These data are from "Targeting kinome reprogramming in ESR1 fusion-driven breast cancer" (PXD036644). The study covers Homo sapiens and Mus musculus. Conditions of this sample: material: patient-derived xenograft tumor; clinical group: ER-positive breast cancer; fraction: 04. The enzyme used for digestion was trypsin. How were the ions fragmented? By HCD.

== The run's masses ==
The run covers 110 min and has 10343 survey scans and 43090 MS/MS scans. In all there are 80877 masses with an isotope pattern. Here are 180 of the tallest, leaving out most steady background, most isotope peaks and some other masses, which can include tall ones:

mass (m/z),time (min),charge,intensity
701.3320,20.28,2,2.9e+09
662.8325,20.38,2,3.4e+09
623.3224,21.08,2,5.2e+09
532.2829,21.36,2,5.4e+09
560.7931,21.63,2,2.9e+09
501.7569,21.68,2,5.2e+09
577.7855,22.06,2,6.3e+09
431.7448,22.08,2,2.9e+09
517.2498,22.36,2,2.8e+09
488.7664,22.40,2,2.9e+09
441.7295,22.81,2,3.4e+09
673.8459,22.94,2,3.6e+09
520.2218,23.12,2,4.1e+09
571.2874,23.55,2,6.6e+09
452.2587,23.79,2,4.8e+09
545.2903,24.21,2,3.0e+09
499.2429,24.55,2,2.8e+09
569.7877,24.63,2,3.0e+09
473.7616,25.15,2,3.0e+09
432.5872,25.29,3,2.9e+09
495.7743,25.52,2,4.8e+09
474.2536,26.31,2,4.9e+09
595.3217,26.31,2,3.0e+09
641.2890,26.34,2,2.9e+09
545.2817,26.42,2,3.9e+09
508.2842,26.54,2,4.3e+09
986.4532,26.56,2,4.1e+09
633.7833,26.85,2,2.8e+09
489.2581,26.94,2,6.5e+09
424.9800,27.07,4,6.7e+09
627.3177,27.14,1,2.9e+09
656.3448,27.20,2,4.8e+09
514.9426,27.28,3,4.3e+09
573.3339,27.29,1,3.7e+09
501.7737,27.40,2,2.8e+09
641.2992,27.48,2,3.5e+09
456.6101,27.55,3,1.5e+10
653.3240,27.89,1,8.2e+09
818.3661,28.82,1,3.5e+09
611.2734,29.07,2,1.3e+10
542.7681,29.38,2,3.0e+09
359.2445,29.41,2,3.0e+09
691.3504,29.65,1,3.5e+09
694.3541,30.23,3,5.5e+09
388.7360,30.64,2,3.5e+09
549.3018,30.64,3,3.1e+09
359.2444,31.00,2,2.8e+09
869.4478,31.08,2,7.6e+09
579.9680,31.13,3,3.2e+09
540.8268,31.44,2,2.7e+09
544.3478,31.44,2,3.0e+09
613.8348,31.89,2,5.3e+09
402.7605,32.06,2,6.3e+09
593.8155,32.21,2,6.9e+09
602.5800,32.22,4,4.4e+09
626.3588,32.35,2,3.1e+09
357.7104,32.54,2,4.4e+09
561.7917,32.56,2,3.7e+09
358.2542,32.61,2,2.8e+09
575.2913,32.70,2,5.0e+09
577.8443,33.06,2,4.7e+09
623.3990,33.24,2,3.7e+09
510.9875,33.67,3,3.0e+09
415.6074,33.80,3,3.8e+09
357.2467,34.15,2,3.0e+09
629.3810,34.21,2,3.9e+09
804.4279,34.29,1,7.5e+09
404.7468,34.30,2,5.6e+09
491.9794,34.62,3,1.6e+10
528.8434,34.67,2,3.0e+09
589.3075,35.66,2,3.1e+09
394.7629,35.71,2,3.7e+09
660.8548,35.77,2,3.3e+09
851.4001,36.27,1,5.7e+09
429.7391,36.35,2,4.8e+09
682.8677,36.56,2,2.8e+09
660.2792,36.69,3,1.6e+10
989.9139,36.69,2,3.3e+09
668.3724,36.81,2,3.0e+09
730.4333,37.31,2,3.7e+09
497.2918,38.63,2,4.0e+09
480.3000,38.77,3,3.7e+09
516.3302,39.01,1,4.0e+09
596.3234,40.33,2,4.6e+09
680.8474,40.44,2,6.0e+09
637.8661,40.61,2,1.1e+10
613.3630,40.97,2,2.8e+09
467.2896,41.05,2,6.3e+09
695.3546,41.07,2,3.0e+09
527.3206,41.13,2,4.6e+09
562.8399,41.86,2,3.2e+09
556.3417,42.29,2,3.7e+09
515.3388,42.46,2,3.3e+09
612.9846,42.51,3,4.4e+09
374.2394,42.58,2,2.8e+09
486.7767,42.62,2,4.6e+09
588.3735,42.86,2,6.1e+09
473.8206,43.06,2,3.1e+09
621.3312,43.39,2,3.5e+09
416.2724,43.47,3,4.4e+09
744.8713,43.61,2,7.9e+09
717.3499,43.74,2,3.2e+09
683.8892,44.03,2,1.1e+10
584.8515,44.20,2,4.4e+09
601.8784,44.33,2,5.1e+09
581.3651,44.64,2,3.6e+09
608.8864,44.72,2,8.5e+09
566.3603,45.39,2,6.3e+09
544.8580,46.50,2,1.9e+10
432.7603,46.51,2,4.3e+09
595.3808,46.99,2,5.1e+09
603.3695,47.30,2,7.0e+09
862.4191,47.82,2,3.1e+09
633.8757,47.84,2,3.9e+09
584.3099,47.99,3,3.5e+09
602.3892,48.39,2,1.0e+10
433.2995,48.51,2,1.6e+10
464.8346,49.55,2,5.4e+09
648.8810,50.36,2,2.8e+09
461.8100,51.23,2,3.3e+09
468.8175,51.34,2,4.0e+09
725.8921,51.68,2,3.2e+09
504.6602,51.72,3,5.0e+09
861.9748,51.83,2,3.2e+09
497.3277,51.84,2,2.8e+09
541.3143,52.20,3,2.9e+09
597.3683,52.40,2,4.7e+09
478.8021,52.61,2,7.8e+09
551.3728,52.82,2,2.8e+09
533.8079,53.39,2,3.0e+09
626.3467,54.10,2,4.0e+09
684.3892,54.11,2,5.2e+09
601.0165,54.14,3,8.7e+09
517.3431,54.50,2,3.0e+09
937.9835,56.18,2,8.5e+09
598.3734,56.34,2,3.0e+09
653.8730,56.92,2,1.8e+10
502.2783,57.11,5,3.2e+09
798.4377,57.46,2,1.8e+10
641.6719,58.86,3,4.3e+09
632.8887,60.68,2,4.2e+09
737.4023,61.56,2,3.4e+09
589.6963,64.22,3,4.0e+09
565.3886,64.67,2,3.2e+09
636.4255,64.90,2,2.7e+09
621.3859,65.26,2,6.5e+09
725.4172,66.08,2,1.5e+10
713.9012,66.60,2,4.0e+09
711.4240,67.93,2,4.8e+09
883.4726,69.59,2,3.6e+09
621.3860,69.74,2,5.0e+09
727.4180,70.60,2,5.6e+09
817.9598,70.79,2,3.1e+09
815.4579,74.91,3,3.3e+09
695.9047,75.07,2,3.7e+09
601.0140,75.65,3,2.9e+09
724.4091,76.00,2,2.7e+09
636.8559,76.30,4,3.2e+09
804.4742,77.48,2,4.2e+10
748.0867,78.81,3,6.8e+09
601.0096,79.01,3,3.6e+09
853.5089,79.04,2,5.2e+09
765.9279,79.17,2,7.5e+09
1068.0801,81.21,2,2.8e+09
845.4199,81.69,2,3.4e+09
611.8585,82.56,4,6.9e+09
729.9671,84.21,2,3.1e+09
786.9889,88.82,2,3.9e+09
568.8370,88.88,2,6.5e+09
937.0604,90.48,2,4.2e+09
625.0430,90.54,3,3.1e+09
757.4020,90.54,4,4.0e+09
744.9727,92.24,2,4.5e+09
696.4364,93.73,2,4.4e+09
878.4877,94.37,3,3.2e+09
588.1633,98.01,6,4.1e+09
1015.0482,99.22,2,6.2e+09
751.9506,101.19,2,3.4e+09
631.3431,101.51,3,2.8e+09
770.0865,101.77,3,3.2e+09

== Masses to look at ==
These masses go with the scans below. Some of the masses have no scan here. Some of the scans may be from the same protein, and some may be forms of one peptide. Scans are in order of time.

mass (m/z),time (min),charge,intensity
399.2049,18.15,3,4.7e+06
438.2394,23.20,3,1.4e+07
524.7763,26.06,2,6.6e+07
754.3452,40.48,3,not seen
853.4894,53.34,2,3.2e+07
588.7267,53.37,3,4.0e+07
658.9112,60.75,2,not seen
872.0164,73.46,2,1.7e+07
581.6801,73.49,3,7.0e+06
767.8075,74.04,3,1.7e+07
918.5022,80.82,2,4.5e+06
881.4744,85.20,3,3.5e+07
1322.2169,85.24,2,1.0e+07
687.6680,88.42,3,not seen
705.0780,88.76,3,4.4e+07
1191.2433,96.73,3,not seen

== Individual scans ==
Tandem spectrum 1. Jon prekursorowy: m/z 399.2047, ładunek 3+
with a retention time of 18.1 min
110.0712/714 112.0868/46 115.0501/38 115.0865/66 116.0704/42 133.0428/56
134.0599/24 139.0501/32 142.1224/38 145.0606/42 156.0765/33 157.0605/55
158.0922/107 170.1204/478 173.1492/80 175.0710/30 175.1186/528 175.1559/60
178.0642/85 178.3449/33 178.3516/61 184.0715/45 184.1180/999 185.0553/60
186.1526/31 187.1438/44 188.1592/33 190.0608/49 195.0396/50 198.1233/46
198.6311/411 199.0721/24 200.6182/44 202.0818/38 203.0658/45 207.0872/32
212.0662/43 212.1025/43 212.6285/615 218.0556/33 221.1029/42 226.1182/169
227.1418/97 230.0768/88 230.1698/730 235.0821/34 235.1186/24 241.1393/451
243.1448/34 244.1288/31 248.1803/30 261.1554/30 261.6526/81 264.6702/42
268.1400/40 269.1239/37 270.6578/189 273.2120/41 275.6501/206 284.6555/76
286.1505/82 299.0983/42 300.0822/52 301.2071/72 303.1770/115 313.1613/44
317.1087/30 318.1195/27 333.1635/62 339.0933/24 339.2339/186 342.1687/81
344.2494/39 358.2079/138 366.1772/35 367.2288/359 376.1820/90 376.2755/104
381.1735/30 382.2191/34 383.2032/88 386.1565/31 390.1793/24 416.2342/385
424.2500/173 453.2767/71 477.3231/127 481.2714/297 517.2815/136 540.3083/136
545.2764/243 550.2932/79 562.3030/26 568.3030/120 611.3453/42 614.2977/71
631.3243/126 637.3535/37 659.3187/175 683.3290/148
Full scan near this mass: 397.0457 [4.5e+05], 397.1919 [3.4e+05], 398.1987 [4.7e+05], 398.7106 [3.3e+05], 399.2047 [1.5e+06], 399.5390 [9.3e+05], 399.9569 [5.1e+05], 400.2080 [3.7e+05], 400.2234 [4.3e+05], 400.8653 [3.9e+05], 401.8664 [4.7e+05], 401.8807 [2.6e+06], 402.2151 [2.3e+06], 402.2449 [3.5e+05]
Matched peaks: 175.1186 y1, 303.1770 y2, 200.6182 y3 2+, 301.2071 b1, 416.2342 b2, 545.2764 b3, 659.3187 b4, 158.0922 y1-NH3, 286.1505 y2-NH3, 382.2191 y3-H2O, 383.2032 y3-NH3, 390.1793 b5-NH3 2+, 273.2120 a1, 517.2815 a3, 631.3243 a4, 110.0712 imm H, 112.0868 imm R-NH3, 230.1698 intact tag
Leading candidate: [+229.1629]-ADENHPQR [0.99]
Source protein: Myotubularin-related protein 5 (SBF1, O95248, Homo sapiens)

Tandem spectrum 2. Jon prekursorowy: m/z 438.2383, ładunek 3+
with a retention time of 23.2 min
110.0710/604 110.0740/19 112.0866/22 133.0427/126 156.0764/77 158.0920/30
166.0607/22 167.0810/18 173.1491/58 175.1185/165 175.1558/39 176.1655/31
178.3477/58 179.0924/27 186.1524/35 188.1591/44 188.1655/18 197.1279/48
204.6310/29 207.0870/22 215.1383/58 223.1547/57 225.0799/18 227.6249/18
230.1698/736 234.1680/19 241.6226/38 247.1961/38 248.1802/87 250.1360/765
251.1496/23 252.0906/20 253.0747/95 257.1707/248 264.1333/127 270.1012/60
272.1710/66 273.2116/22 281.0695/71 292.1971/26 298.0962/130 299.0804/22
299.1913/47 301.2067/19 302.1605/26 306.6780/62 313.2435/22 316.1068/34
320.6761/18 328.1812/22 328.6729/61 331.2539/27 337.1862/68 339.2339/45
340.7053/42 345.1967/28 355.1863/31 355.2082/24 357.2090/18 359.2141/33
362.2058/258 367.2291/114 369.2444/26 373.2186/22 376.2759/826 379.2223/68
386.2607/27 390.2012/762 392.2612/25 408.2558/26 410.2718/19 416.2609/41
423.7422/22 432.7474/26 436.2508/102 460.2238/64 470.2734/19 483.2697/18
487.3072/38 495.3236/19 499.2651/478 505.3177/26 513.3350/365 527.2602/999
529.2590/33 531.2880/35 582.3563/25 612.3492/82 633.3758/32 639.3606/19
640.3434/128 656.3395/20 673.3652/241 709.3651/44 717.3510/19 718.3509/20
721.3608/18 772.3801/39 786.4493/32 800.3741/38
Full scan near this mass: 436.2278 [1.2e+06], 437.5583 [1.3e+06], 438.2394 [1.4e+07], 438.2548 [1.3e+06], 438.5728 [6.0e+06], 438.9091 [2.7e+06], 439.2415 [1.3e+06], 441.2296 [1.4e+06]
Matched peaks: none made
Leading candidate: no peptide assigned

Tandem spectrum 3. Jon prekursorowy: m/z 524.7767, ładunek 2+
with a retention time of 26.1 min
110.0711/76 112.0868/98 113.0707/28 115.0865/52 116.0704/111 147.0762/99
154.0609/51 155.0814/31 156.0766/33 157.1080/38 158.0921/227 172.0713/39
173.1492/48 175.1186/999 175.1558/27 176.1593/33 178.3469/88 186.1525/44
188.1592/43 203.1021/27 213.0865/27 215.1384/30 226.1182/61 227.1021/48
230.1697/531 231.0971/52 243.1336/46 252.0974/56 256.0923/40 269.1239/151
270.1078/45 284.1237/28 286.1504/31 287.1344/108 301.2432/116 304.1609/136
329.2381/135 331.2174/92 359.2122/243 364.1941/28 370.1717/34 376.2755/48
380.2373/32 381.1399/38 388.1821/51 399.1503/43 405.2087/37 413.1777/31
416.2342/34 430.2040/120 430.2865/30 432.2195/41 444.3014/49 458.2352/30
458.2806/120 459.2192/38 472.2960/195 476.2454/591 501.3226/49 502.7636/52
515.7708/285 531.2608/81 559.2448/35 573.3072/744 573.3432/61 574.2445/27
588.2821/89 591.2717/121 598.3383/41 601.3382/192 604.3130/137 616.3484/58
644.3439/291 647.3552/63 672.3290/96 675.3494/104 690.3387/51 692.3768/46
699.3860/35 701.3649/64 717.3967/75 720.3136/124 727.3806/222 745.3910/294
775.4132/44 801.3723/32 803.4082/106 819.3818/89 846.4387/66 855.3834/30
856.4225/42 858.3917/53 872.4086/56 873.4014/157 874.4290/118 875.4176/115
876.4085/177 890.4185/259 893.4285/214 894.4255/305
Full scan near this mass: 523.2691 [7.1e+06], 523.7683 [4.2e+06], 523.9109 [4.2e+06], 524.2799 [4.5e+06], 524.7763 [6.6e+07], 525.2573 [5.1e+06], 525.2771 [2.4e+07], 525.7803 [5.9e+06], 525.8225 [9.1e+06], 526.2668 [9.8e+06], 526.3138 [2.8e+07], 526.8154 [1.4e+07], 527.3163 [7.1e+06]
Matched peaks: 175.1186 y1, 304.1609 y2, 405.2087 y3, 476.2454 y4, 591.2717 y5, 720.3136 y6, 329.2381 b1, 458.2806 b2, 573.3072 b3, 644.3439 b4, 745.3910 b5, 874.4290 b6, 157.1080 y1-H2O, 158.0921 y1-NH3, 286.1504 y2-H2O, 287.1344 y2-NH3, 388.1821 y3-NH3, 458.2352 y4-H2O, 459.2192 y4-NH3, 574.2445 y5-NH3, 727.3806 b5-H2O, 856.4225 b6-H2O, 301.2432 a1, 430.2865 a2, 616.3484 a4, 717.3967 a5, 846.4387 a6, 515.7708 parent-H2O 2+, 203.1021 internal-TE-CO, 213.0865 internal-TE-H2O, 231.0971 internal-TE, 112.0868 imm R-NH3, 230.1697 intact tag
Leading candidate: [+229.1629]-VEDATER [0.99]
Source protein: Myotubularin-related protein 5 (SBF1, O95248, Homo sapiens)

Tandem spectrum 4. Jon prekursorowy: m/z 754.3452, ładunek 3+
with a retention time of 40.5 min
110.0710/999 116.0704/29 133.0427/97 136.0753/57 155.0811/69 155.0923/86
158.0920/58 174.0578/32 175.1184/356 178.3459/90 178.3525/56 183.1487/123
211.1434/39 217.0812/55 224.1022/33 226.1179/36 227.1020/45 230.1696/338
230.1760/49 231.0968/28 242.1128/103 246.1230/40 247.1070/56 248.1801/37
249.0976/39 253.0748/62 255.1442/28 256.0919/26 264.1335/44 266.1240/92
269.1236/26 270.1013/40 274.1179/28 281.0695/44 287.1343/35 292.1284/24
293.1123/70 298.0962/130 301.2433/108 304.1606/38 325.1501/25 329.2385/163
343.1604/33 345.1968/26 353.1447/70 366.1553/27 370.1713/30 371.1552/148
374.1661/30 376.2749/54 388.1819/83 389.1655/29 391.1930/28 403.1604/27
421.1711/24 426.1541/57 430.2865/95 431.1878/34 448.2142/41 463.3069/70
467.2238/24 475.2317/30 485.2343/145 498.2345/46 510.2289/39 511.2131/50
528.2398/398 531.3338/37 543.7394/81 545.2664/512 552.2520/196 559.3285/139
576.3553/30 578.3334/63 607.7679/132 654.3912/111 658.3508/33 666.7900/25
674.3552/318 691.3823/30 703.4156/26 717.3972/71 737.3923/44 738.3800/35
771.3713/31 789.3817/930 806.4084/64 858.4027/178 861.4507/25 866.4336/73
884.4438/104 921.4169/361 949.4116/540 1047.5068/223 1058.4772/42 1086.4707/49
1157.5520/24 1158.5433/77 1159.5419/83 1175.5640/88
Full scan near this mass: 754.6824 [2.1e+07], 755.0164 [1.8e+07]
Matched peaks: 175.1184 y1, 304.1606 y2, 391.1930 y3, 448.2142 y4, 545.2664 y5, 658.3508 y6, 884.4438 y8, 1047.5068 y9, 1175.5640 y10, 329.2385 b1, 430.2865 b2, 559.3285 b3, 674.3552 b4, 789.3817 b5, 949.4116 b6, 1086.4707 b7, 543.7394 b7 2+, 607.7679 b8 2+, 158.0920 y1-NH3, 287.1343 y2-NH3, 374.1661 y3-NH3, 431.1878 y4-NH3, 528.2398 y5-NH3, 264.1335 y5-H2O 2+, 737.3923 y7-H2O, 738.3800 y7-NH3, 866.4336 y8-H2O, 1157.5520 y10-H2O, 1158.5433 y10-NH3, 771.3713 b5-H2O, 301.2433 a1, 531.3338 a3, 921.4169 a6, 1058.4772 a7, 155.0811 internal-PG, 183.1487 internal-PI-CO, 211.1434 internal-PI, 217.0812 internal-SE, 224.1022 internal-PGS-H2O, 227.1020 internal-EP, 231.0968 internal-TE, 242.1128 internal-PGS, 266.1240 internal-HQ, 270.1013 internal-C[+57.0215]H-CO, 292.1284 internal-QY, 293.1123 internal-YE, 298.0962 internal-C[+57.0215]H, 371.1552 internal-PGSE, 403.1604 internal-QYE-H2O, 421.1711 internal-QYE, 426.1541 internal-C[+57.0215]HQ, 110.0710 imm H, 133.0427 imm C(cam), 136.0753 imm Y, 230.1696 intact tag, 1159.5419 y10-NH3 iso1
Leading candidate: [+229.1629]-VTEDDC[+57.0215]HQYEPIPGSER [0.99]
Source protein: Complement component C8 alpha chain (C8a, Q8K182, Mus musculus)

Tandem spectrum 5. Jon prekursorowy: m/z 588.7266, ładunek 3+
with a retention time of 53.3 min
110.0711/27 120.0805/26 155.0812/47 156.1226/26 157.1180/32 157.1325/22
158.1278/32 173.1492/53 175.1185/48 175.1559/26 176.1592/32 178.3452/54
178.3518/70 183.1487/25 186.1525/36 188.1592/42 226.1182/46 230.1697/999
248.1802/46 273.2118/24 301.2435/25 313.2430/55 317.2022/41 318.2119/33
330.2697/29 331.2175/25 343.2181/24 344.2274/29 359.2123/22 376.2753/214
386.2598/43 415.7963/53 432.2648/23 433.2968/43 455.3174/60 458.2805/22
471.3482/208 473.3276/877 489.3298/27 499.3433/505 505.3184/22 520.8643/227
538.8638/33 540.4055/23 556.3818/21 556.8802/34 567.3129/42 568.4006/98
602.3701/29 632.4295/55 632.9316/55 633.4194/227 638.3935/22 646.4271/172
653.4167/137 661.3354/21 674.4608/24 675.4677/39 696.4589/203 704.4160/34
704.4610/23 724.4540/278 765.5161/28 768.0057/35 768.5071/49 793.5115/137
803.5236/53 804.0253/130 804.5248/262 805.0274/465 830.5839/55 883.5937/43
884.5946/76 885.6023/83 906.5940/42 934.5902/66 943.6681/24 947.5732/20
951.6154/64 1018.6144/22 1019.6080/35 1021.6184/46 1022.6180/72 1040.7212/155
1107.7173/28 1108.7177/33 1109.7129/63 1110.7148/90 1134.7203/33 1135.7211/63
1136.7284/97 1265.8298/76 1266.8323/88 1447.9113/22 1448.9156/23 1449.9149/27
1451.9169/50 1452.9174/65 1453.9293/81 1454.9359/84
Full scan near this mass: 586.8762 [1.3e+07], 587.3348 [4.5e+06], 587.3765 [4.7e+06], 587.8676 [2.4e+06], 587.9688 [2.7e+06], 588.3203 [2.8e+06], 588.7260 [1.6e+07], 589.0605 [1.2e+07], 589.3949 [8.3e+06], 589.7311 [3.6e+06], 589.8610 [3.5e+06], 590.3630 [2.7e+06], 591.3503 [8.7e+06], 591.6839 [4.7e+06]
Matched peaks: 376.2753 y1, 473.3276 y2, 830.5839 y3, 415.7963 y3 2+, 1265.8298 y7, 633.4194 y7 2+, 646.4271 b7 2+, 455.3174 y2-H2O, 230.1697 intact tag, 1266.8323 y7 iso1
Leading candidate: [+229.1629]-RLPPIQK[+229.1629]PK[+229.1629] [0.70]
Source protein: Myotubularin-related protein 5 (SBF1, O95248, Homo sapiens) (or a close relative), if the peptide is right

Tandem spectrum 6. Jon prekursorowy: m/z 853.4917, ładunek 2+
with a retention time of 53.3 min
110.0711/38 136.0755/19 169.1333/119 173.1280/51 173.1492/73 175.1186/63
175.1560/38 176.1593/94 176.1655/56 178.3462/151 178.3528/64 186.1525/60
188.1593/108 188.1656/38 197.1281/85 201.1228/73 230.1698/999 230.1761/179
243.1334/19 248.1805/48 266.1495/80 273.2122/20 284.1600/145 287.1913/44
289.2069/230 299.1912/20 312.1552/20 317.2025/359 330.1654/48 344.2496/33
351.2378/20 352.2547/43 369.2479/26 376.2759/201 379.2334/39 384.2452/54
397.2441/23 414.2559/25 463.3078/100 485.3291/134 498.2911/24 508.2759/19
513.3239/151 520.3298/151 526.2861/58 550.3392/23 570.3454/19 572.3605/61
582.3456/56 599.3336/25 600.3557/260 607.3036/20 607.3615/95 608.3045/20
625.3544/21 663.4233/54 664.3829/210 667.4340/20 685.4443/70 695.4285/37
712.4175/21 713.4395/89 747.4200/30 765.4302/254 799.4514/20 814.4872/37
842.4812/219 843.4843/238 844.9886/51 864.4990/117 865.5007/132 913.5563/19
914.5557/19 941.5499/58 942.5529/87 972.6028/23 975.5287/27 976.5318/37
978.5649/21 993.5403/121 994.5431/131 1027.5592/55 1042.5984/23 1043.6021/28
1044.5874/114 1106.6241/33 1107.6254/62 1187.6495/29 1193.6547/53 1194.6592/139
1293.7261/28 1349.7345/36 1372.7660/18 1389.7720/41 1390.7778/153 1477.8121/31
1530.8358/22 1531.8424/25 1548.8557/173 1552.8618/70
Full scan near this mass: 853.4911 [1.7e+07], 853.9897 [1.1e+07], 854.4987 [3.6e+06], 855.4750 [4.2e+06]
Matched peaks: 376.2759 y1, 463.3078 y2, 520.3298 y3, 607.3615 y4, 664.3829 y5, 765.4302 y6, 864.4990 y7, 993.5403 y8, 1106.6241 y9, 1193.6547 y10, 1389.7720 y12, 317.2025 b1, 414.2559 b2, 513.3239 b3, 600.3557 b4, 713.4395 b5, 842.4812 b6, 941.5499 b7, 1042.5984 b8, 747.4200 y6-H2O, 975.5287 y8-H2O, 582.3456 b4-H2O, 695.4285 b5-H2O, 289.2069 a1, 485.3291 a3, 572.3605 a4, 685.4443 a5, 814.4872 a6, 913.5563 a7, 266.1495 internal-PVS-H2O, 284.1600 internal-PVS, 312.1552 internal-SIE-H2O, 330.1654 internal-SIE, 397.2441 internal-PVSI, 526.2861 internal-PVSIE, 625.3544 internal-PVSIEV, 230.1698 intact tag, 914.5557 a7 iso1, 994.5431 y8 iso1, 1043.6021 b8 iso1
Leading candidate: [+229.1629]-SPVSIEVTGSGSK[+229.1629] [0.99]
Source protein: Complement component C8 alpha chain (C8a, Q8K182, Mus musculus)
Likely co-fragmented peptide: [+229.1629]-RTELSIDISSK[+229.1629], charge 2, m/z 854.01; its peaks: 550.3392 y3, 663.4233 y4, 978.5649 y7, 1044.5874 b7

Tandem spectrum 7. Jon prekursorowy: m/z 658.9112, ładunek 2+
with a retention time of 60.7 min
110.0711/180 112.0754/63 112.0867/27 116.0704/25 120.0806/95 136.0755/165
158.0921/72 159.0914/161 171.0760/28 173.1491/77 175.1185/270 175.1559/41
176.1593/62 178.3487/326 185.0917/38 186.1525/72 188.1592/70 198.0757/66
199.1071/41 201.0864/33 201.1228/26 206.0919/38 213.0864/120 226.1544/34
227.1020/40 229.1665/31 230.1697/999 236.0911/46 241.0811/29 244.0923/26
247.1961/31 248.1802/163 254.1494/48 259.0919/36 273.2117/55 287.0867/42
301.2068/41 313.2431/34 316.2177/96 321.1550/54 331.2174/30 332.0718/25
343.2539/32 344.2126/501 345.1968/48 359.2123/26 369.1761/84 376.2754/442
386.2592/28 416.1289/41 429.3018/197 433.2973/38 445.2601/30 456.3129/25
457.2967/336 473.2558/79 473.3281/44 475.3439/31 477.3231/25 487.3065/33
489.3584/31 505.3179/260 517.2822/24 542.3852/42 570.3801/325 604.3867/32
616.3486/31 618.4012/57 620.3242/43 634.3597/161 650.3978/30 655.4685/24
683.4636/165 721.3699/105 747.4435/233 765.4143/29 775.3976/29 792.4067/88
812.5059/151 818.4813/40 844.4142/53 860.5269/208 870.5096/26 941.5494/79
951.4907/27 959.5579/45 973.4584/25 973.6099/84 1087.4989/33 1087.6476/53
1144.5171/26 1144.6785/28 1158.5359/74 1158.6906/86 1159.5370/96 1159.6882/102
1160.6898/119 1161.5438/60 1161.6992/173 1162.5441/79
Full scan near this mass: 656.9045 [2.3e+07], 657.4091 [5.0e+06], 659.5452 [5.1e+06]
Matched peaks: 376.2754 y1, 505.3179 y2, 634.3597 y3, 747.4435 y4, 860.5269 y5, 973.6099 y6, 487.3065 y6 2+, 344.2126 b1, 457.2967 b2, 570.3801 b3, 683.4636 b4, 812.5059 b5, 941.5494 b6, 616.3486 y3-H2O, 316.2177 a1, 429.3018 a2, 542.3852 a3, 655.4685 a4, 650.3978 parent-NH3 2+, 230.1697 intact tag
Leading candidate: [+229.1629]-NLLLEEK[+229.1629] [0.70]; or [+229.1629]-NIILEEK[+229.1629] [0.10]; or [+229.1629]-NLILEEK[+229.1629] [0.10]; or [+229.1629]-NILLEEK[+229.1629] [0.10]
These differ only by I and L, which have the same mass.
Source protein: Dynamin-binding protein (Dnmbp, Q6TXD4, Mus musculus) (or a close relative)

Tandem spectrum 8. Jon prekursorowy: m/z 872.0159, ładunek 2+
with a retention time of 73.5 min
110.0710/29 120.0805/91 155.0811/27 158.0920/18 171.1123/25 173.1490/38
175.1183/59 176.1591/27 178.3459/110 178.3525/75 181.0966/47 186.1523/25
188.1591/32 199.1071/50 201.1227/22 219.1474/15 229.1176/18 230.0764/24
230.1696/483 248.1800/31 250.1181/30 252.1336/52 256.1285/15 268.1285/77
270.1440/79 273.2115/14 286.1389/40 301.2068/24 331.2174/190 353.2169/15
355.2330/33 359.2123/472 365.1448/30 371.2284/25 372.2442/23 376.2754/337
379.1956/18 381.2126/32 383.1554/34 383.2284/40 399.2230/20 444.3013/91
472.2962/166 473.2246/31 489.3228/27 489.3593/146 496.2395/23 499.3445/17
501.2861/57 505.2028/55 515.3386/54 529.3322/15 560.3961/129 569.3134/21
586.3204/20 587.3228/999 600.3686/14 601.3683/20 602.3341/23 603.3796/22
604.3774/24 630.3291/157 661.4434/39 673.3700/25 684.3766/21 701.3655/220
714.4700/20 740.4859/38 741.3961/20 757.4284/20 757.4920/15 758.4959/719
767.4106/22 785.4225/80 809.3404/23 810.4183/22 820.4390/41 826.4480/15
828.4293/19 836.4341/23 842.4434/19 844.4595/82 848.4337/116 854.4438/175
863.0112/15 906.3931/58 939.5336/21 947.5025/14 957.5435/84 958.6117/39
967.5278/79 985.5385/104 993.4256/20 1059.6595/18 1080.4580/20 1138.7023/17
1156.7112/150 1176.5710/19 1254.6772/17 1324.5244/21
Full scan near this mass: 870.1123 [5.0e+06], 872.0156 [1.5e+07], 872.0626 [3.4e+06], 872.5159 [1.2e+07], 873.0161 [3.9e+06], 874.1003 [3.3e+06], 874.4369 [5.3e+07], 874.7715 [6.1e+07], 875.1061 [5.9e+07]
Matched peaks: 376.2754 y1, 489.3593 y2, 560.3961 y3, 661.4434 y4, 758.4959 y5, 958.6117 y7, 1059.6595 y8, 1156.7112 y9, 359.2123 b1, 472.2962 b2, 587.3228 b3, 684.3766 b4, 785.4225 b5, 985.5385 b7, 1254.6772 b10, 740.4859 y5-H2O, 1138.7023 y9-H2O, 569.3134 b3-H2O, 767.4106 b5-H2O, 854.4438 b6-H2O, 967.5278 b7-H2O, 331.2174 a1, 444.3013 a2, 757.4284 a5, 957.5435 a7, 863.0112 parent-H2O 2+, 171.1123 internal-PT-CO, 181.0966 internal-PT-H2O, 199.1071 internal-PT, 201.1227 internal-SI, 229.1176 internal-ID, 252.1336 internal-PTA-H2O, 268.1285 internal-PTS-H2O, 270.1440 internal-PTA, 286.1389 internal-PTS, 383.2284 internal-IPTA, 399.2230 internal-PTSI, 230.1696 intact tag
Leading candidate: [+229.1629]-EIDPTSIPTAIK[+229.1629] [0.99]
Source protein: Serine/Arginine-related protein 53 (RSRC1, Q96IZ7, Homo sapiens)

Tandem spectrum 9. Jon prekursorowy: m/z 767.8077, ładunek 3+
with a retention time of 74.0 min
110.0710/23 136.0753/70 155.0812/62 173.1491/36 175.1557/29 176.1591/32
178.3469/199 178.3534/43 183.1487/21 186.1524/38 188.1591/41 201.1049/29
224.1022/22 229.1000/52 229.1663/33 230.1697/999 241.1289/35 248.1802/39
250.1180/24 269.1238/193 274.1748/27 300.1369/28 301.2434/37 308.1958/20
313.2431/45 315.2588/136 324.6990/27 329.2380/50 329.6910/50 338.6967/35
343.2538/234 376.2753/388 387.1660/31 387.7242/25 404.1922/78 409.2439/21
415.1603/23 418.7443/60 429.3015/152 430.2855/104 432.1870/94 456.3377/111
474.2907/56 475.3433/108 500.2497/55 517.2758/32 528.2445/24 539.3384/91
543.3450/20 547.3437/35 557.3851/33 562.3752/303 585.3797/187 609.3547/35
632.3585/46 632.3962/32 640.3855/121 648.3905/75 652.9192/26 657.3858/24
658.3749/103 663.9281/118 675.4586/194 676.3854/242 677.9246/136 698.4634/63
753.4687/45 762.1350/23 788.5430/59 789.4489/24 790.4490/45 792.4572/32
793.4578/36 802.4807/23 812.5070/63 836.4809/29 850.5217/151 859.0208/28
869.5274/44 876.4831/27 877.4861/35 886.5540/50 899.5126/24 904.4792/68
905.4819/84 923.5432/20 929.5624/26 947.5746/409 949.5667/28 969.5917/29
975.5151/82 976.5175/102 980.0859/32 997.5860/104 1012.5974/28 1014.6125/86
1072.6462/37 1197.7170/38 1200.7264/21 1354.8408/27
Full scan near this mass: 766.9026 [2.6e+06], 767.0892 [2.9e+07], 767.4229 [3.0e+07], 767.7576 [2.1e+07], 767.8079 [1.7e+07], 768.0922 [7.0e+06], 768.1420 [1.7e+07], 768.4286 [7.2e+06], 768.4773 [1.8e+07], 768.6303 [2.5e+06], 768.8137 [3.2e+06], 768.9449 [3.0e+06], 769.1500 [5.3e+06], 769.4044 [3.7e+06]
Matched peaks: 376.2753 y1, 539.3384 y2, 640.3855 y3, 753.4687 y4, 850.5217 y5, 947.5746 y6, 474.2907 y6 2+, 652.9192 y7 2+, 802.4807 y10 2+, 859.0208 y11 2+, 923.5432 y12 2+, 980.0859 y13 2+, 343.2538 b1, 456.3377 b2, 585.3797 b3, 698.4634 b4, 812.5070 b5, 869.5274 b6, 997.5860 b7, 1354.8408 b8, 677.9246 b8 2+, 929.5624 y6-H2O, 315.2588 a1, 557.3851 a3, 969.5917 a7, 762.1350 parent-NH3 3+, 308.1958 internal-PPL, 409.2439 internal-PPLT, 543.3450 internal-GQK[+229.1629], 657.3858 internal-NGQK[+229.1629], 136.0753 imm Y, 230.1697 intact tag
Leading candidate: [+229.1629]-IIELNGQK[+229.1629]PPLTYK[+229.1629] [0.99]
Source protein: Cryptochrome-2 (CRY2, Q49AN0, Homo sapiens)

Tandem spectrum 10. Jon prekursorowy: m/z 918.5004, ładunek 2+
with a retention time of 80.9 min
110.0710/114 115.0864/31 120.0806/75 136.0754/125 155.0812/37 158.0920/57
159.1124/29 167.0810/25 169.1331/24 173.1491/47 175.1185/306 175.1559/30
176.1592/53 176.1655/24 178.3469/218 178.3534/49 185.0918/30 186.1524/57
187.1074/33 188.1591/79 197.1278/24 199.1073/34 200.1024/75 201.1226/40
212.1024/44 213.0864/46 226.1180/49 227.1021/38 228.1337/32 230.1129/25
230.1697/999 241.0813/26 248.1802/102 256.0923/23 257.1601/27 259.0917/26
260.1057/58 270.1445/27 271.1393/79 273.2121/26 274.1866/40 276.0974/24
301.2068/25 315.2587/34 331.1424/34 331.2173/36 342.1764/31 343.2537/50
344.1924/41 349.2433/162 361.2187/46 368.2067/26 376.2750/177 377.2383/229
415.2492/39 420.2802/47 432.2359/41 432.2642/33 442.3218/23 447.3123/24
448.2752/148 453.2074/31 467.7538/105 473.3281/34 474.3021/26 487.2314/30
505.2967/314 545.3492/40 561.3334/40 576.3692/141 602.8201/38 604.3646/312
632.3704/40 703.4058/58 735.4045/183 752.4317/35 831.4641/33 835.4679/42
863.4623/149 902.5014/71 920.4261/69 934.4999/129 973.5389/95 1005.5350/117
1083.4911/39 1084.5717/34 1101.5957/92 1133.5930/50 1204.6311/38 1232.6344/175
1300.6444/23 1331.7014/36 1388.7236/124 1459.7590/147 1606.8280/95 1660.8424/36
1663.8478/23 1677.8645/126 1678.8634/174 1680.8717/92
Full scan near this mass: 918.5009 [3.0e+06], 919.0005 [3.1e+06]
Matched peaks: 175.1185 y1, 274.1866 y2, 361.2187 y3, 474.3021 y4, 561.3334 y5, 632.3704 y6, 703.4058 y7, 831.4641 y8, 902.5014 y9, 973.5389 y10, 1101.5957 y11, 1232.6344 y12, 1331.7014 y13, 1388.7236 y14, 1459.7590 y15, 377.2383 b1, 448.2752 b2, 505.2967 b3, 604.3646 b4, 735.4045 b5, 863.4623 b6, 934.4999 b7, 1005.5350 b8, 1133.5930 b9, 1204.6311 b10, 158.0920 y1-NH3, 257.1601 y2-NH3, 344.1924 y3-NH3, 1084.5717 y11-NH3, 349.2433 a1, 420.2802 a2, 576.3692 a4, 835.4679 a6, 159.1124 internal-SV-CO, 187.1074 internal-SV, 200.1024 internal-QA, 201.1226 internal-SI, 212.1024 internal-AAS-H2O, 228.1337 internal-AGV, 230.1129 internal-AAS, 260.1057 internal-MQ, 271.1393 internal-QAA, 331.1424 internal-MQA, 342.1764 internal-AAQA, 120.0806 imm F, 230.1697 intact tag
Leading candidate: [+229.1629]-FAGVMQAAQAASISVR [0.99]
Source protein: Hydroxymethylglutaryl-CoA lyase, mitochondrial (Hmgcl, P38060, Mus musculus)

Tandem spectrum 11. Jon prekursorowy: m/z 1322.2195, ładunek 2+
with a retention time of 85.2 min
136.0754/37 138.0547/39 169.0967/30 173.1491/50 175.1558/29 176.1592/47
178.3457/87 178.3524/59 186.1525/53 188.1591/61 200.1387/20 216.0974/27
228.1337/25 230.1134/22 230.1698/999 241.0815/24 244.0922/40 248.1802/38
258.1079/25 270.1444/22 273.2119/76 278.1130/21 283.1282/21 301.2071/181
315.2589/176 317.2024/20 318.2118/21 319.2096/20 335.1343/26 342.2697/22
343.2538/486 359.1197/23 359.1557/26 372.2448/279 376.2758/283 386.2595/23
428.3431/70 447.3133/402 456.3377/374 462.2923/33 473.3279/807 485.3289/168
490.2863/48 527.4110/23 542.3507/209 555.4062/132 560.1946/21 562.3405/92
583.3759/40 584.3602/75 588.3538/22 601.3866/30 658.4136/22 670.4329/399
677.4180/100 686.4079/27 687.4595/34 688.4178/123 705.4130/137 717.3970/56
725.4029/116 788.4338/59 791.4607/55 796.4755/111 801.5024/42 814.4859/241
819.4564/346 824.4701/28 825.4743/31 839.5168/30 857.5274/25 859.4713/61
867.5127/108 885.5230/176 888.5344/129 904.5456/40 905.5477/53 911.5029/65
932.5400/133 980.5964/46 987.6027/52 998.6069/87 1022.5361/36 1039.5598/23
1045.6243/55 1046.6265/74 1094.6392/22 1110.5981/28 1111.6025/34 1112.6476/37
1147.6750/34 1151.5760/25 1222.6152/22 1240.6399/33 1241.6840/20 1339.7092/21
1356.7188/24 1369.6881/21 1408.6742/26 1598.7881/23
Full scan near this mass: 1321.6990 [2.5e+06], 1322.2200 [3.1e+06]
Matched peaks: 376.2758 y1, 447.3133 y2, 562.3405 y3, 725.4029 y4, 824.4701 y5, 911.5029 y6, 1039.5598 y7, 1110.5981 y8, 301.2071 b1, 372.2448 b2, 485.3289 b3, 542.3507 b4, 705.4130 b5, 819.4564 b6, 932.5400 b7, 1045.6243 b8, 1022.5361 y7-NH3, 1222.6152 y9-NH3, 273.2119 a1, 677.4180 a5, 791.4607 a6, 904.5456 a7, 335.1343 internal-GYN, 359.1557 internal-TQE, 136.0754 imm Y, 230.1698 intact tag, 825.4743 y5 iso1, 905.5477 a7 iso1, 1046.6265 b8 iso1, 1111.6025 y8 iso1
Leading candidate: [+229.1629]-AALGYNILTQEEAQSVYDAK[+229.1629] as its M+1 isotope [0.80]; or [+229.1629]-AALGYNILTQ[+0.9840]EEAQSVYDAK[+229.1629] [0.05]
The extra dalton could be deamidation or an isotope peak.
Source protein: Complement component C8 alpha chain (C8a, Q8K182, Mus musculus)

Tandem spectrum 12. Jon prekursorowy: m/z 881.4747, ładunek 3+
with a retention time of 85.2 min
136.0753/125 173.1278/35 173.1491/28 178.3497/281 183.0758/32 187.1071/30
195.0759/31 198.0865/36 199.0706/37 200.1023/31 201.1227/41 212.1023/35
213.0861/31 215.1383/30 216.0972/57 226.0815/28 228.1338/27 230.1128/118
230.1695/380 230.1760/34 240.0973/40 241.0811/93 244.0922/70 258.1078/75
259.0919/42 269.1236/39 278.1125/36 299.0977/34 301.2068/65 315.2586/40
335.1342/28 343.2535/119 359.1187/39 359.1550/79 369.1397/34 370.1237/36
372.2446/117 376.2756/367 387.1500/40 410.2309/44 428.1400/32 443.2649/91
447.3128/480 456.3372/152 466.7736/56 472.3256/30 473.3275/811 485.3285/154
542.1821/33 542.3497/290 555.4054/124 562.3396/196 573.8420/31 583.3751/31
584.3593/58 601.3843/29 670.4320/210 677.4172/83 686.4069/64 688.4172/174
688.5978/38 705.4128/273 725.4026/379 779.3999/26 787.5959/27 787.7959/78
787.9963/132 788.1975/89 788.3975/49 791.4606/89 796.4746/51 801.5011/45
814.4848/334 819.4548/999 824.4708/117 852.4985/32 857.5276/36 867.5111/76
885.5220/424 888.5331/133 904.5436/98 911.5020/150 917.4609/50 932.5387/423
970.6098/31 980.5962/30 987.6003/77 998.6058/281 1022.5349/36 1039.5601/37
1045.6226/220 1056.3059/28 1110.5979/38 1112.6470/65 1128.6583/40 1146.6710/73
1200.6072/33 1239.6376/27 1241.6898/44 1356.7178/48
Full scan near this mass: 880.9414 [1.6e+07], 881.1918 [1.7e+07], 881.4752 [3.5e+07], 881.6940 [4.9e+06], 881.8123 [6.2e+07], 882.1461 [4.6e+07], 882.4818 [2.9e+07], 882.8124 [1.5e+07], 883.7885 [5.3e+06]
Matched peaks: 376.2756 y1, 447.3128 y2, 562.3396 y3, 725.4026 y4, 824.4708 y5, 911.5020 y6, 1039.5601 y7, 1110.5979 y8, 1239.6376 y9, 301.2068 b1, 372.2446 b2, 485.3285 b3, 542.3497 b4, 705.4128 b5, 819.4548 b6, 932.5387 b7, 1045.6226 b8, 1146.6710 b9, 1022.5349 y7-NH3, 1128.6583 b9-H2O, 677.4172 a5, 791.4606 a6, 904.5436 a7, 187.1071 internal-SV, 198.0865 internal-QS-H2O, 200.1023 internal-AQ, 212.1023 internal-TQ-H2O, 215.1383 internal-LT, 216.0972 internal-QS, 228.1338 internal-NI, 230.1128 internal-TQ, 240.0973 internal-QE-H2O, 241.0811 internal-EE-H2O, 258.1078 internal-QE, 259.0919 internal-EE, 278.1125 internal-YN, 335.1342 internal-GYN, 359.1550 internal-TQE, 369.1397 internal-QEE-H2O, 387.1500 internal-QEE, 136.0753 imm Y, 230.1695 intact tag
Leading candidate: [+229.1629]-AALGYNILTQEEAQSVYDAK[+229.1629] [0.99]
Source protein: Complement component C8 alpha chain (C8a, Q8K182, Mus musculus)

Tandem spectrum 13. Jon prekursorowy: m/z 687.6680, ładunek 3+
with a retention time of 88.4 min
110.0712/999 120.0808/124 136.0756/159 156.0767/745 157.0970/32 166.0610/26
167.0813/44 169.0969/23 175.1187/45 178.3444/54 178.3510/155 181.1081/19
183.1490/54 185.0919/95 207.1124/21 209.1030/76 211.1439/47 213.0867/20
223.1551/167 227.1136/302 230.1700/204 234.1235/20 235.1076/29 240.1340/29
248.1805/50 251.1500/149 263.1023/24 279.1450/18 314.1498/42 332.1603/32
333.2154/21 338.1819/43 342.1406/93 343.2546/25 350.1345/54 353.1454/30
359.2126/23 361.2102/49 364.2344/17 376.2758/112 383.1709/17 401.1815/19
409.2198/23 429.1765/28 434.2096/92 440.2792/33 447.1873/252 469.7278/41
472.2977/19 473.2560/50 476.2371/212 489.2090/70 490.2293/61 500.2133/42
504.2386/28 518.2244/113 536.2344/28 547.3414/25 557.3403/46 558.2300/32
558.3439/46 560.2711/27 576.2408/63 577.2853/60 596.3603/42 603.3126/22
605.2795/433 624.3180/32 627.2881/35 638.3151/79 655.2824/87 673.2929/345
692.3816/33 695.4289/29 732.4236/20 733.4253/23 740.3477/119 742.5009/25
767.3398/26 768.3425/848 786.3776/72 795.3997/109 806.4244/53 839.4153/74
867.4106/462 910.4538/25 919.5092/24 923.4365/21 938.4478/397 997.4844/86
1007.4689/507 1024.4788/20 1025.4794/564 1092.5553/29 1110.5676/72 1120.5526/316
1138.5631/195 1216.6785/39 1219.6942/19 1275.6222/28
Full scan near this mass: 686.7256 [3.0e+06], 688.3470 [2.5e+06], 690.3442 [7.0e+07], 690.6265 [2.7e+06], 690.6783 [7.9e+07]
Matched peaks: 156.0767 y1, 227.1136 y2, 342.1406 y3, 489.2090 y4, 576.2408 y5, 673.2929 y6, 786.3776 y7, 923.4365 y8, 361.2102 b1, 476.2371 b2, 605.2795 b3, 768.3425 b4, 867.4106 b5, 938.4478 b6, 1025.4794 b7, 1138.5631 b8, 1275.6222 b9, 638.3151 b9 2+, 209.1030 y2-H2O, 558.2300 y5-H2O, 655.2824 y6-H2O, 1007.4689 b7-H2O, 1120.5526 b8-H2O, 333.2154 a1, 577.2853 a3, 740.3477 a4, 839.4153 a5, 910.4538 a6, 997.4844 a7, 1110.5676 a8, 157.0970 internal-PS-CO, 167.0813 internal-PS-H2O, 183.1490 internal-LP-CO, 185.0919 internal-PS, 207.1124 internal-SF-CO, 211.1439 internal-LP, 223.1551 internal-LH-CO, 235.1076 internal-SF, 251.1500 internal-LH, 263.1023 internal-FD, 314.1498 internal-PSF-H2O, 332.1603 internal-PSF, 338.1819 internal-SLH, 350.1345 internal-SFD, 364.2344 internal-LHL, 409.2198 internal-ASLH, 447.1873 internal-PSFD, 518.2244 internal-PSFDA, 110.0712 imm H, 120.0808 imm F, 136.0756 imm Y, 230.1700 intact tag
Leading candidate: [+229.1629]-MDEYVASLHLPSFDAH [0.99]
Source protein: S-adenosylhomocysteine hydrolase-like protein 1 (AHCYL1, O43865, Homo sapiens)

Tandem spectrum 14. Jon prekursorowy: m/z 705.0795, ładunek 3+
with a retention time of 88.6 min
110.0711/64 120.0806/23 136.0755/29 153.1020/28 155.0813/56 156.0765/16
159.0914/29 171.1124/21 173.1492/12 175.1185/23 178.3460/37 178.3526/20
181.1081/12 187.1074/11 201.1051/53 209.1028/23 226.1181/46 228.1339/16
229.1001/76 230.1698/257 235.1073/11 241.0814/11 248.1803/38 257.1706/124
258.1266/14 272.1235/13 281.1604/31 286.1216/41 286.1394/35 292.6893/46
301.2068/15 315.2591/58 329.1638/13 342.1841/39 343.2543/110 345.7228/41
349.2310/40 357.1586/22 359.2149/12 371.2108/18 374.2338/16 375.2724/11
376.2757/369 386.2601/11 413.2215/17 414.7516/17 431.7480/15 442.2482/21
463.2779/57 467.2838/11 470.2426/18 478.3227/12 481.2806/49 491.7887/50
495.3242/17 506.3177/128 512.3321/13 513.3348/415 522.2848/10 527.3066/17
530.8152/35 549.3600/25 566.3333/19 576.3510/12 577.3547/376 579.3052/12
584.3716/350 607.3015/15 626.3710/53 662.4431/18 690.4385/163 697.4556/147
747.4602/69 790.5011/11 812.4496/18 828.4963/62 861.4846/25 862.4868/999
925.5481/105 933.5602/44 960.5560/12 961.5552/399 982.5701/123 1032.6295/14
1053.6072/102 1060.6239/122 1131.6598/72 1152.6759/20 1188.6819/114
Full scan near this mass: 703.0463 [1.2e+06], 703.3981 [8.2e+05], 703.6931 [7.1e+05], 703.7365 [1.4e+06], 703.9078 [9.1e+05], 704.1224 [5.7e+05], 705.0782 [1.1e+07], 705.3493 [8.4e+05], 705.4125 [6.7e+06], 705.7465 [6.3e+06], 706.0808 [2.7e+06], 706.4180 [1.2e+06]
Matched peaks: 376.2757 y1, 513.3348 y2, 257.1706 y2 2+, 584.3716 y3, 292.6893 y3 2+, 697.4556 y4, 349.2310 y4 2+, 828.4963 y5, 414.7516 y5 2+, 925.5481 y6, 463.2779 y6 2+, 982.5701 y7, 491.7887 y7 2+, 1053.6072 y8, 527.3066 y8 2+, 1152.6759 y9, 626.3710 y10 2+, 343.2543 b1, 506.3177 b2, 577.3547 b3, 690.4385 b4, 747.4602 b5, 862.4868 b6, 961.5552 b7, 1060.6239 b8, 1131.6598 b9, 1188.6819 b10, 495.3242 y2-H2O, 315.2591 a1, 478.3227 a2, 549.3600 a3, 662.4431 a4, 933.5602 a7, 1032.6295 a8, 155.0813 internal-GP, 171.1124 internal-IG, 181.1081 internal-AH-CO, 201.1051 internal-PM-CO, 209.1028 internal-AH, 226.1181 internal-AGP, 228.1339 internal-VAG, 229.1001 internal-PM, 235.1073 internal-YA, 272.1235 internal-GDV, 286.1216 internal-GPM, 286.1394 internal-IGD, 342.1841 internal-PML, 357.1586 internal-AGPM, 413.2215 internal-PMLA, 110.0711 imm H, 136.0755 imm Y, 230.1698 intact tag
Leading candidate: [+229.1629]-IYAIGDVVAGPMLAHK[+229.1629] [0.99]
Source protein: Dihydrolipoyl dehydrogenase, mitochondrial (DLD, P09622, Homo sapiens)

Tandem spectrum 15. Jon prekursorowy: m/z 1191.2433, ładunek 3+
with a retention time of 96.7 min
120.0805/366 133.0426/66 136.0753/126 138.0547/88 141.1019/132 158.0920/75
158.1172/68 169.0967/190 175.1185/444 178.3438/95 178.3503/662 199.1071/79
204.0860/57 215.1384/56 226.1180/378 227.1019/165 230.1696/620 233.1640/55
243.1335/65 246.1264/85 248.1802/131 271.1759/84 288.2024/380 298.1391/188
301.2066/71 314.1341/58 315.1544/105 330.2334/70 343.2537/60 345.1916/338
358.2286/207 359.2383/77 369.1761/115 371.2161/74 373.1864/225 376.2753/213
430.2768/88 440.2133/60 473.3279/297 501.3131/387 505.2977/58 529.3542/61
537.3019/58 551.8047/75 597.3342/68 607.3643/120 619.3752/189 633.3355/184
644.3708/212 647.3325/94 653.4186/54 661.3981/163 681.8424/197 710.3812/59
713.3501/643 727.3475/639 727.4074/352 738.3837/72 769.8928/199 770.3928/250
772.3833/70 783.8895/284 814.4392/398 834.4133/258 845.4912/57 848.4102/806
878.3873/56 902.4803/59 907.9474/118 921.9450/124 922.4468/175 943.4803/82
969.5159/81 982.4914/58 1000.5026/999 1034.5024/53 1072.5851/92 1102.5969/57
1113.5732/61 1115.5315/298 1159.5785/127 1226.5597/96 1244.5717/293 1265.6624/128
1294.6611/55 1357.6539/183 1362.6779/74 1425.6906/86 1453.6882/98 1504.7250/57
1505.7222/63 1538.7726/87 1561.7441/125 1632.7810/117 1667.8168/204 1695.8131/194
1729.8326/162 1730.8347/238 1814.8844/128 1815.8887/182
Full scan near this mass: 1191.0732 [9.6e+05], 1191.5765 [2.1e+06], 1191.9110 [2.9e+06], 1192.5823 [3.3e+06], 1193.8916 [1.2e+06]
Matched peaks: 175.1185 y1, 288.2024 y2, 359.2383 y3, 430.2768 y4, 501.3131 y5, 727.4074 y7, 814.4392 y8, 943.4803 y9, 1000.5026 y10, 1115.5315 y11, 1244.5717 y12, 1357.6539 y13, 1504.7250 y14, 1561.7441 y15, 1632.7810 y16, 1729.8326 y17, 358.2286 b1, 505.2977 b2, 661.3981 b3, 647.3325 b9 2+, 1453.6882 b10, 727.3475 b10 2+, 783.8895 b11 2+, 1695.8131 b12, 848.4102 b12 2+, 921.9450 b13 2+, 1034.5024 b16 2+, 158.0920 y1-NH3, 271.1759 y2-NH3, 710.3812 y7-NH3, 982.4914 y10-H2O, 1226.5597 y12-H2O, 644.3708 b3-NH3, 371.2161 b4-NH3 2+, 969.5159 b6-NH3, 1113.5732 b8-NH3, 330.2334 a1, 1425.6906 a10, 1667.8168 a12, 141.1019 internal-PA-CO, 169.0967 internal-PA, 199.1071 internal-PE-CO, 215.1384 internal-LE-CO, 226.1180 internal-PAG, 227.1019 internal-PE, 243.1335 internal-LE, 298.1391 internal-PEA, 314.1341 internal-ESP, 369.1761 internal-PEAA, 373.1864 internal-FPAG, 440.2133 internal-PEAAA, 120.0805 imm F, 133.0426 imm C(cam), 136.0753 imm Y, 230.1696 intact tag, 922.4468 b13 2+ iso1, 1505.7222 y14 iso1, 1730.8347 y17 iso1
Leading candidate: [+229.1629]-QFRPPMGSYC[+57.0215]LEFPAGFIEDGESPEAAALR [0.99]
Source protein: ADP-sugar pyrophosphatase (Nudt5, Q9JKX6, Mus musculus)

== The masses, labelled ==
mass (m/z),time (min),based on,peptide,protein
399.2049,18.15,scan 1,[+229.1629]-ADENHPQR,SBF1
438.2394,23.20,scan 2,unassigned,-
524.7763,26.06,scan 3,[+229.1629]-VEDATER,SBF1
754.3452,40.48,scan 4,[+229.1629]-VTEDDC[+57.0215]HQYEPIPGSER,C8a
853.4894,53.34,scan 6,[+229.1629]-SPVSIEVTGSGSK[+229.1629],C8a
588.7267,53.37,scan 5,[+229.1629]-RLPPIQK[+229.1629]PK[+229.1629] (uncertain),"SBF1 (or a close relative), if the peptide is right"
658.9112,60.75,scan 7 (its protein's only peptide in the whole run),[+229.1629]-NLLLEEK[+229.1629] (I or L uncertain),Dnmbp (or a close relative) (rests on one peptide)
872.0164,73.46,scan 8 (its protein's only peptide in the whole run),[+229.1629]-EIDPTSIPTAIK[+229.1629],RSRC1 (rests on one peptide)
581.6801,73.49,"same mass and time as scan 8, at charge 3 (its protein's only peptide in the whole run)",[+229.1629]-EIDPTSIPTAIK[+229.1629],RSRC1 (rests on one peptide)
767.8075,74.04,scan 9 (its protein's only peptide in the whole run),[+229.1629]-IIELNGQK[+229.1629]PPLTYK[+229.1629],CRY2 (rests on one peptide)
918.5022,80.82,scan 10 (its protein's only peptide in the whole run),[+229.1629]-FAGVMQAAQAASISVR,Hmgcl (rests on one peptide)
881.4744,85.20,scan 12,[+229.1629]-AALGYNILTQEEAQSVYDAK[+229.1629],C8a
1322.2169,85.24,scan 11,[+229.1629]-AALGYNILTQEEAQSVYDAK[+229.1629] as its M+1 isotope (uncertain),C8a
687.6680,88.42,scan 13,[+229.1629]-MDEYVASLHLPSFDAH,AHCYL1
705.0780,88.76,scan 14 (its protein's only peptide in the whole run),[+229.1629]-IYAIGDVVAGPMLAHK[+229.1629],DLD (rests on one peptide)
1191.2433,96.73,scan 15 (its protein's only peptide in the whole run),[+229.1629]-QFRPPMGSYC[+57.0215]LEFPAGFIEDGESPEAAALR,Nudt5 (rests on one peptide)

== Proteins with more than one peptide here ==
- Scans 1 and 3: 2 peptides of Myotubularin-related protein 5 (SBF1, O95248, Homo sapiens). These scans cover residues 99-105 and 456-463 of its 1868 residues. Scan 5 may belong here too.
- Scans 4, 6, 11 and 12: 3 peptides of Complement component C8 alpha chain (C8a, Q8K182, Mus musculus). These scans cover residues 135-171 and 259-271 of its 587 residues.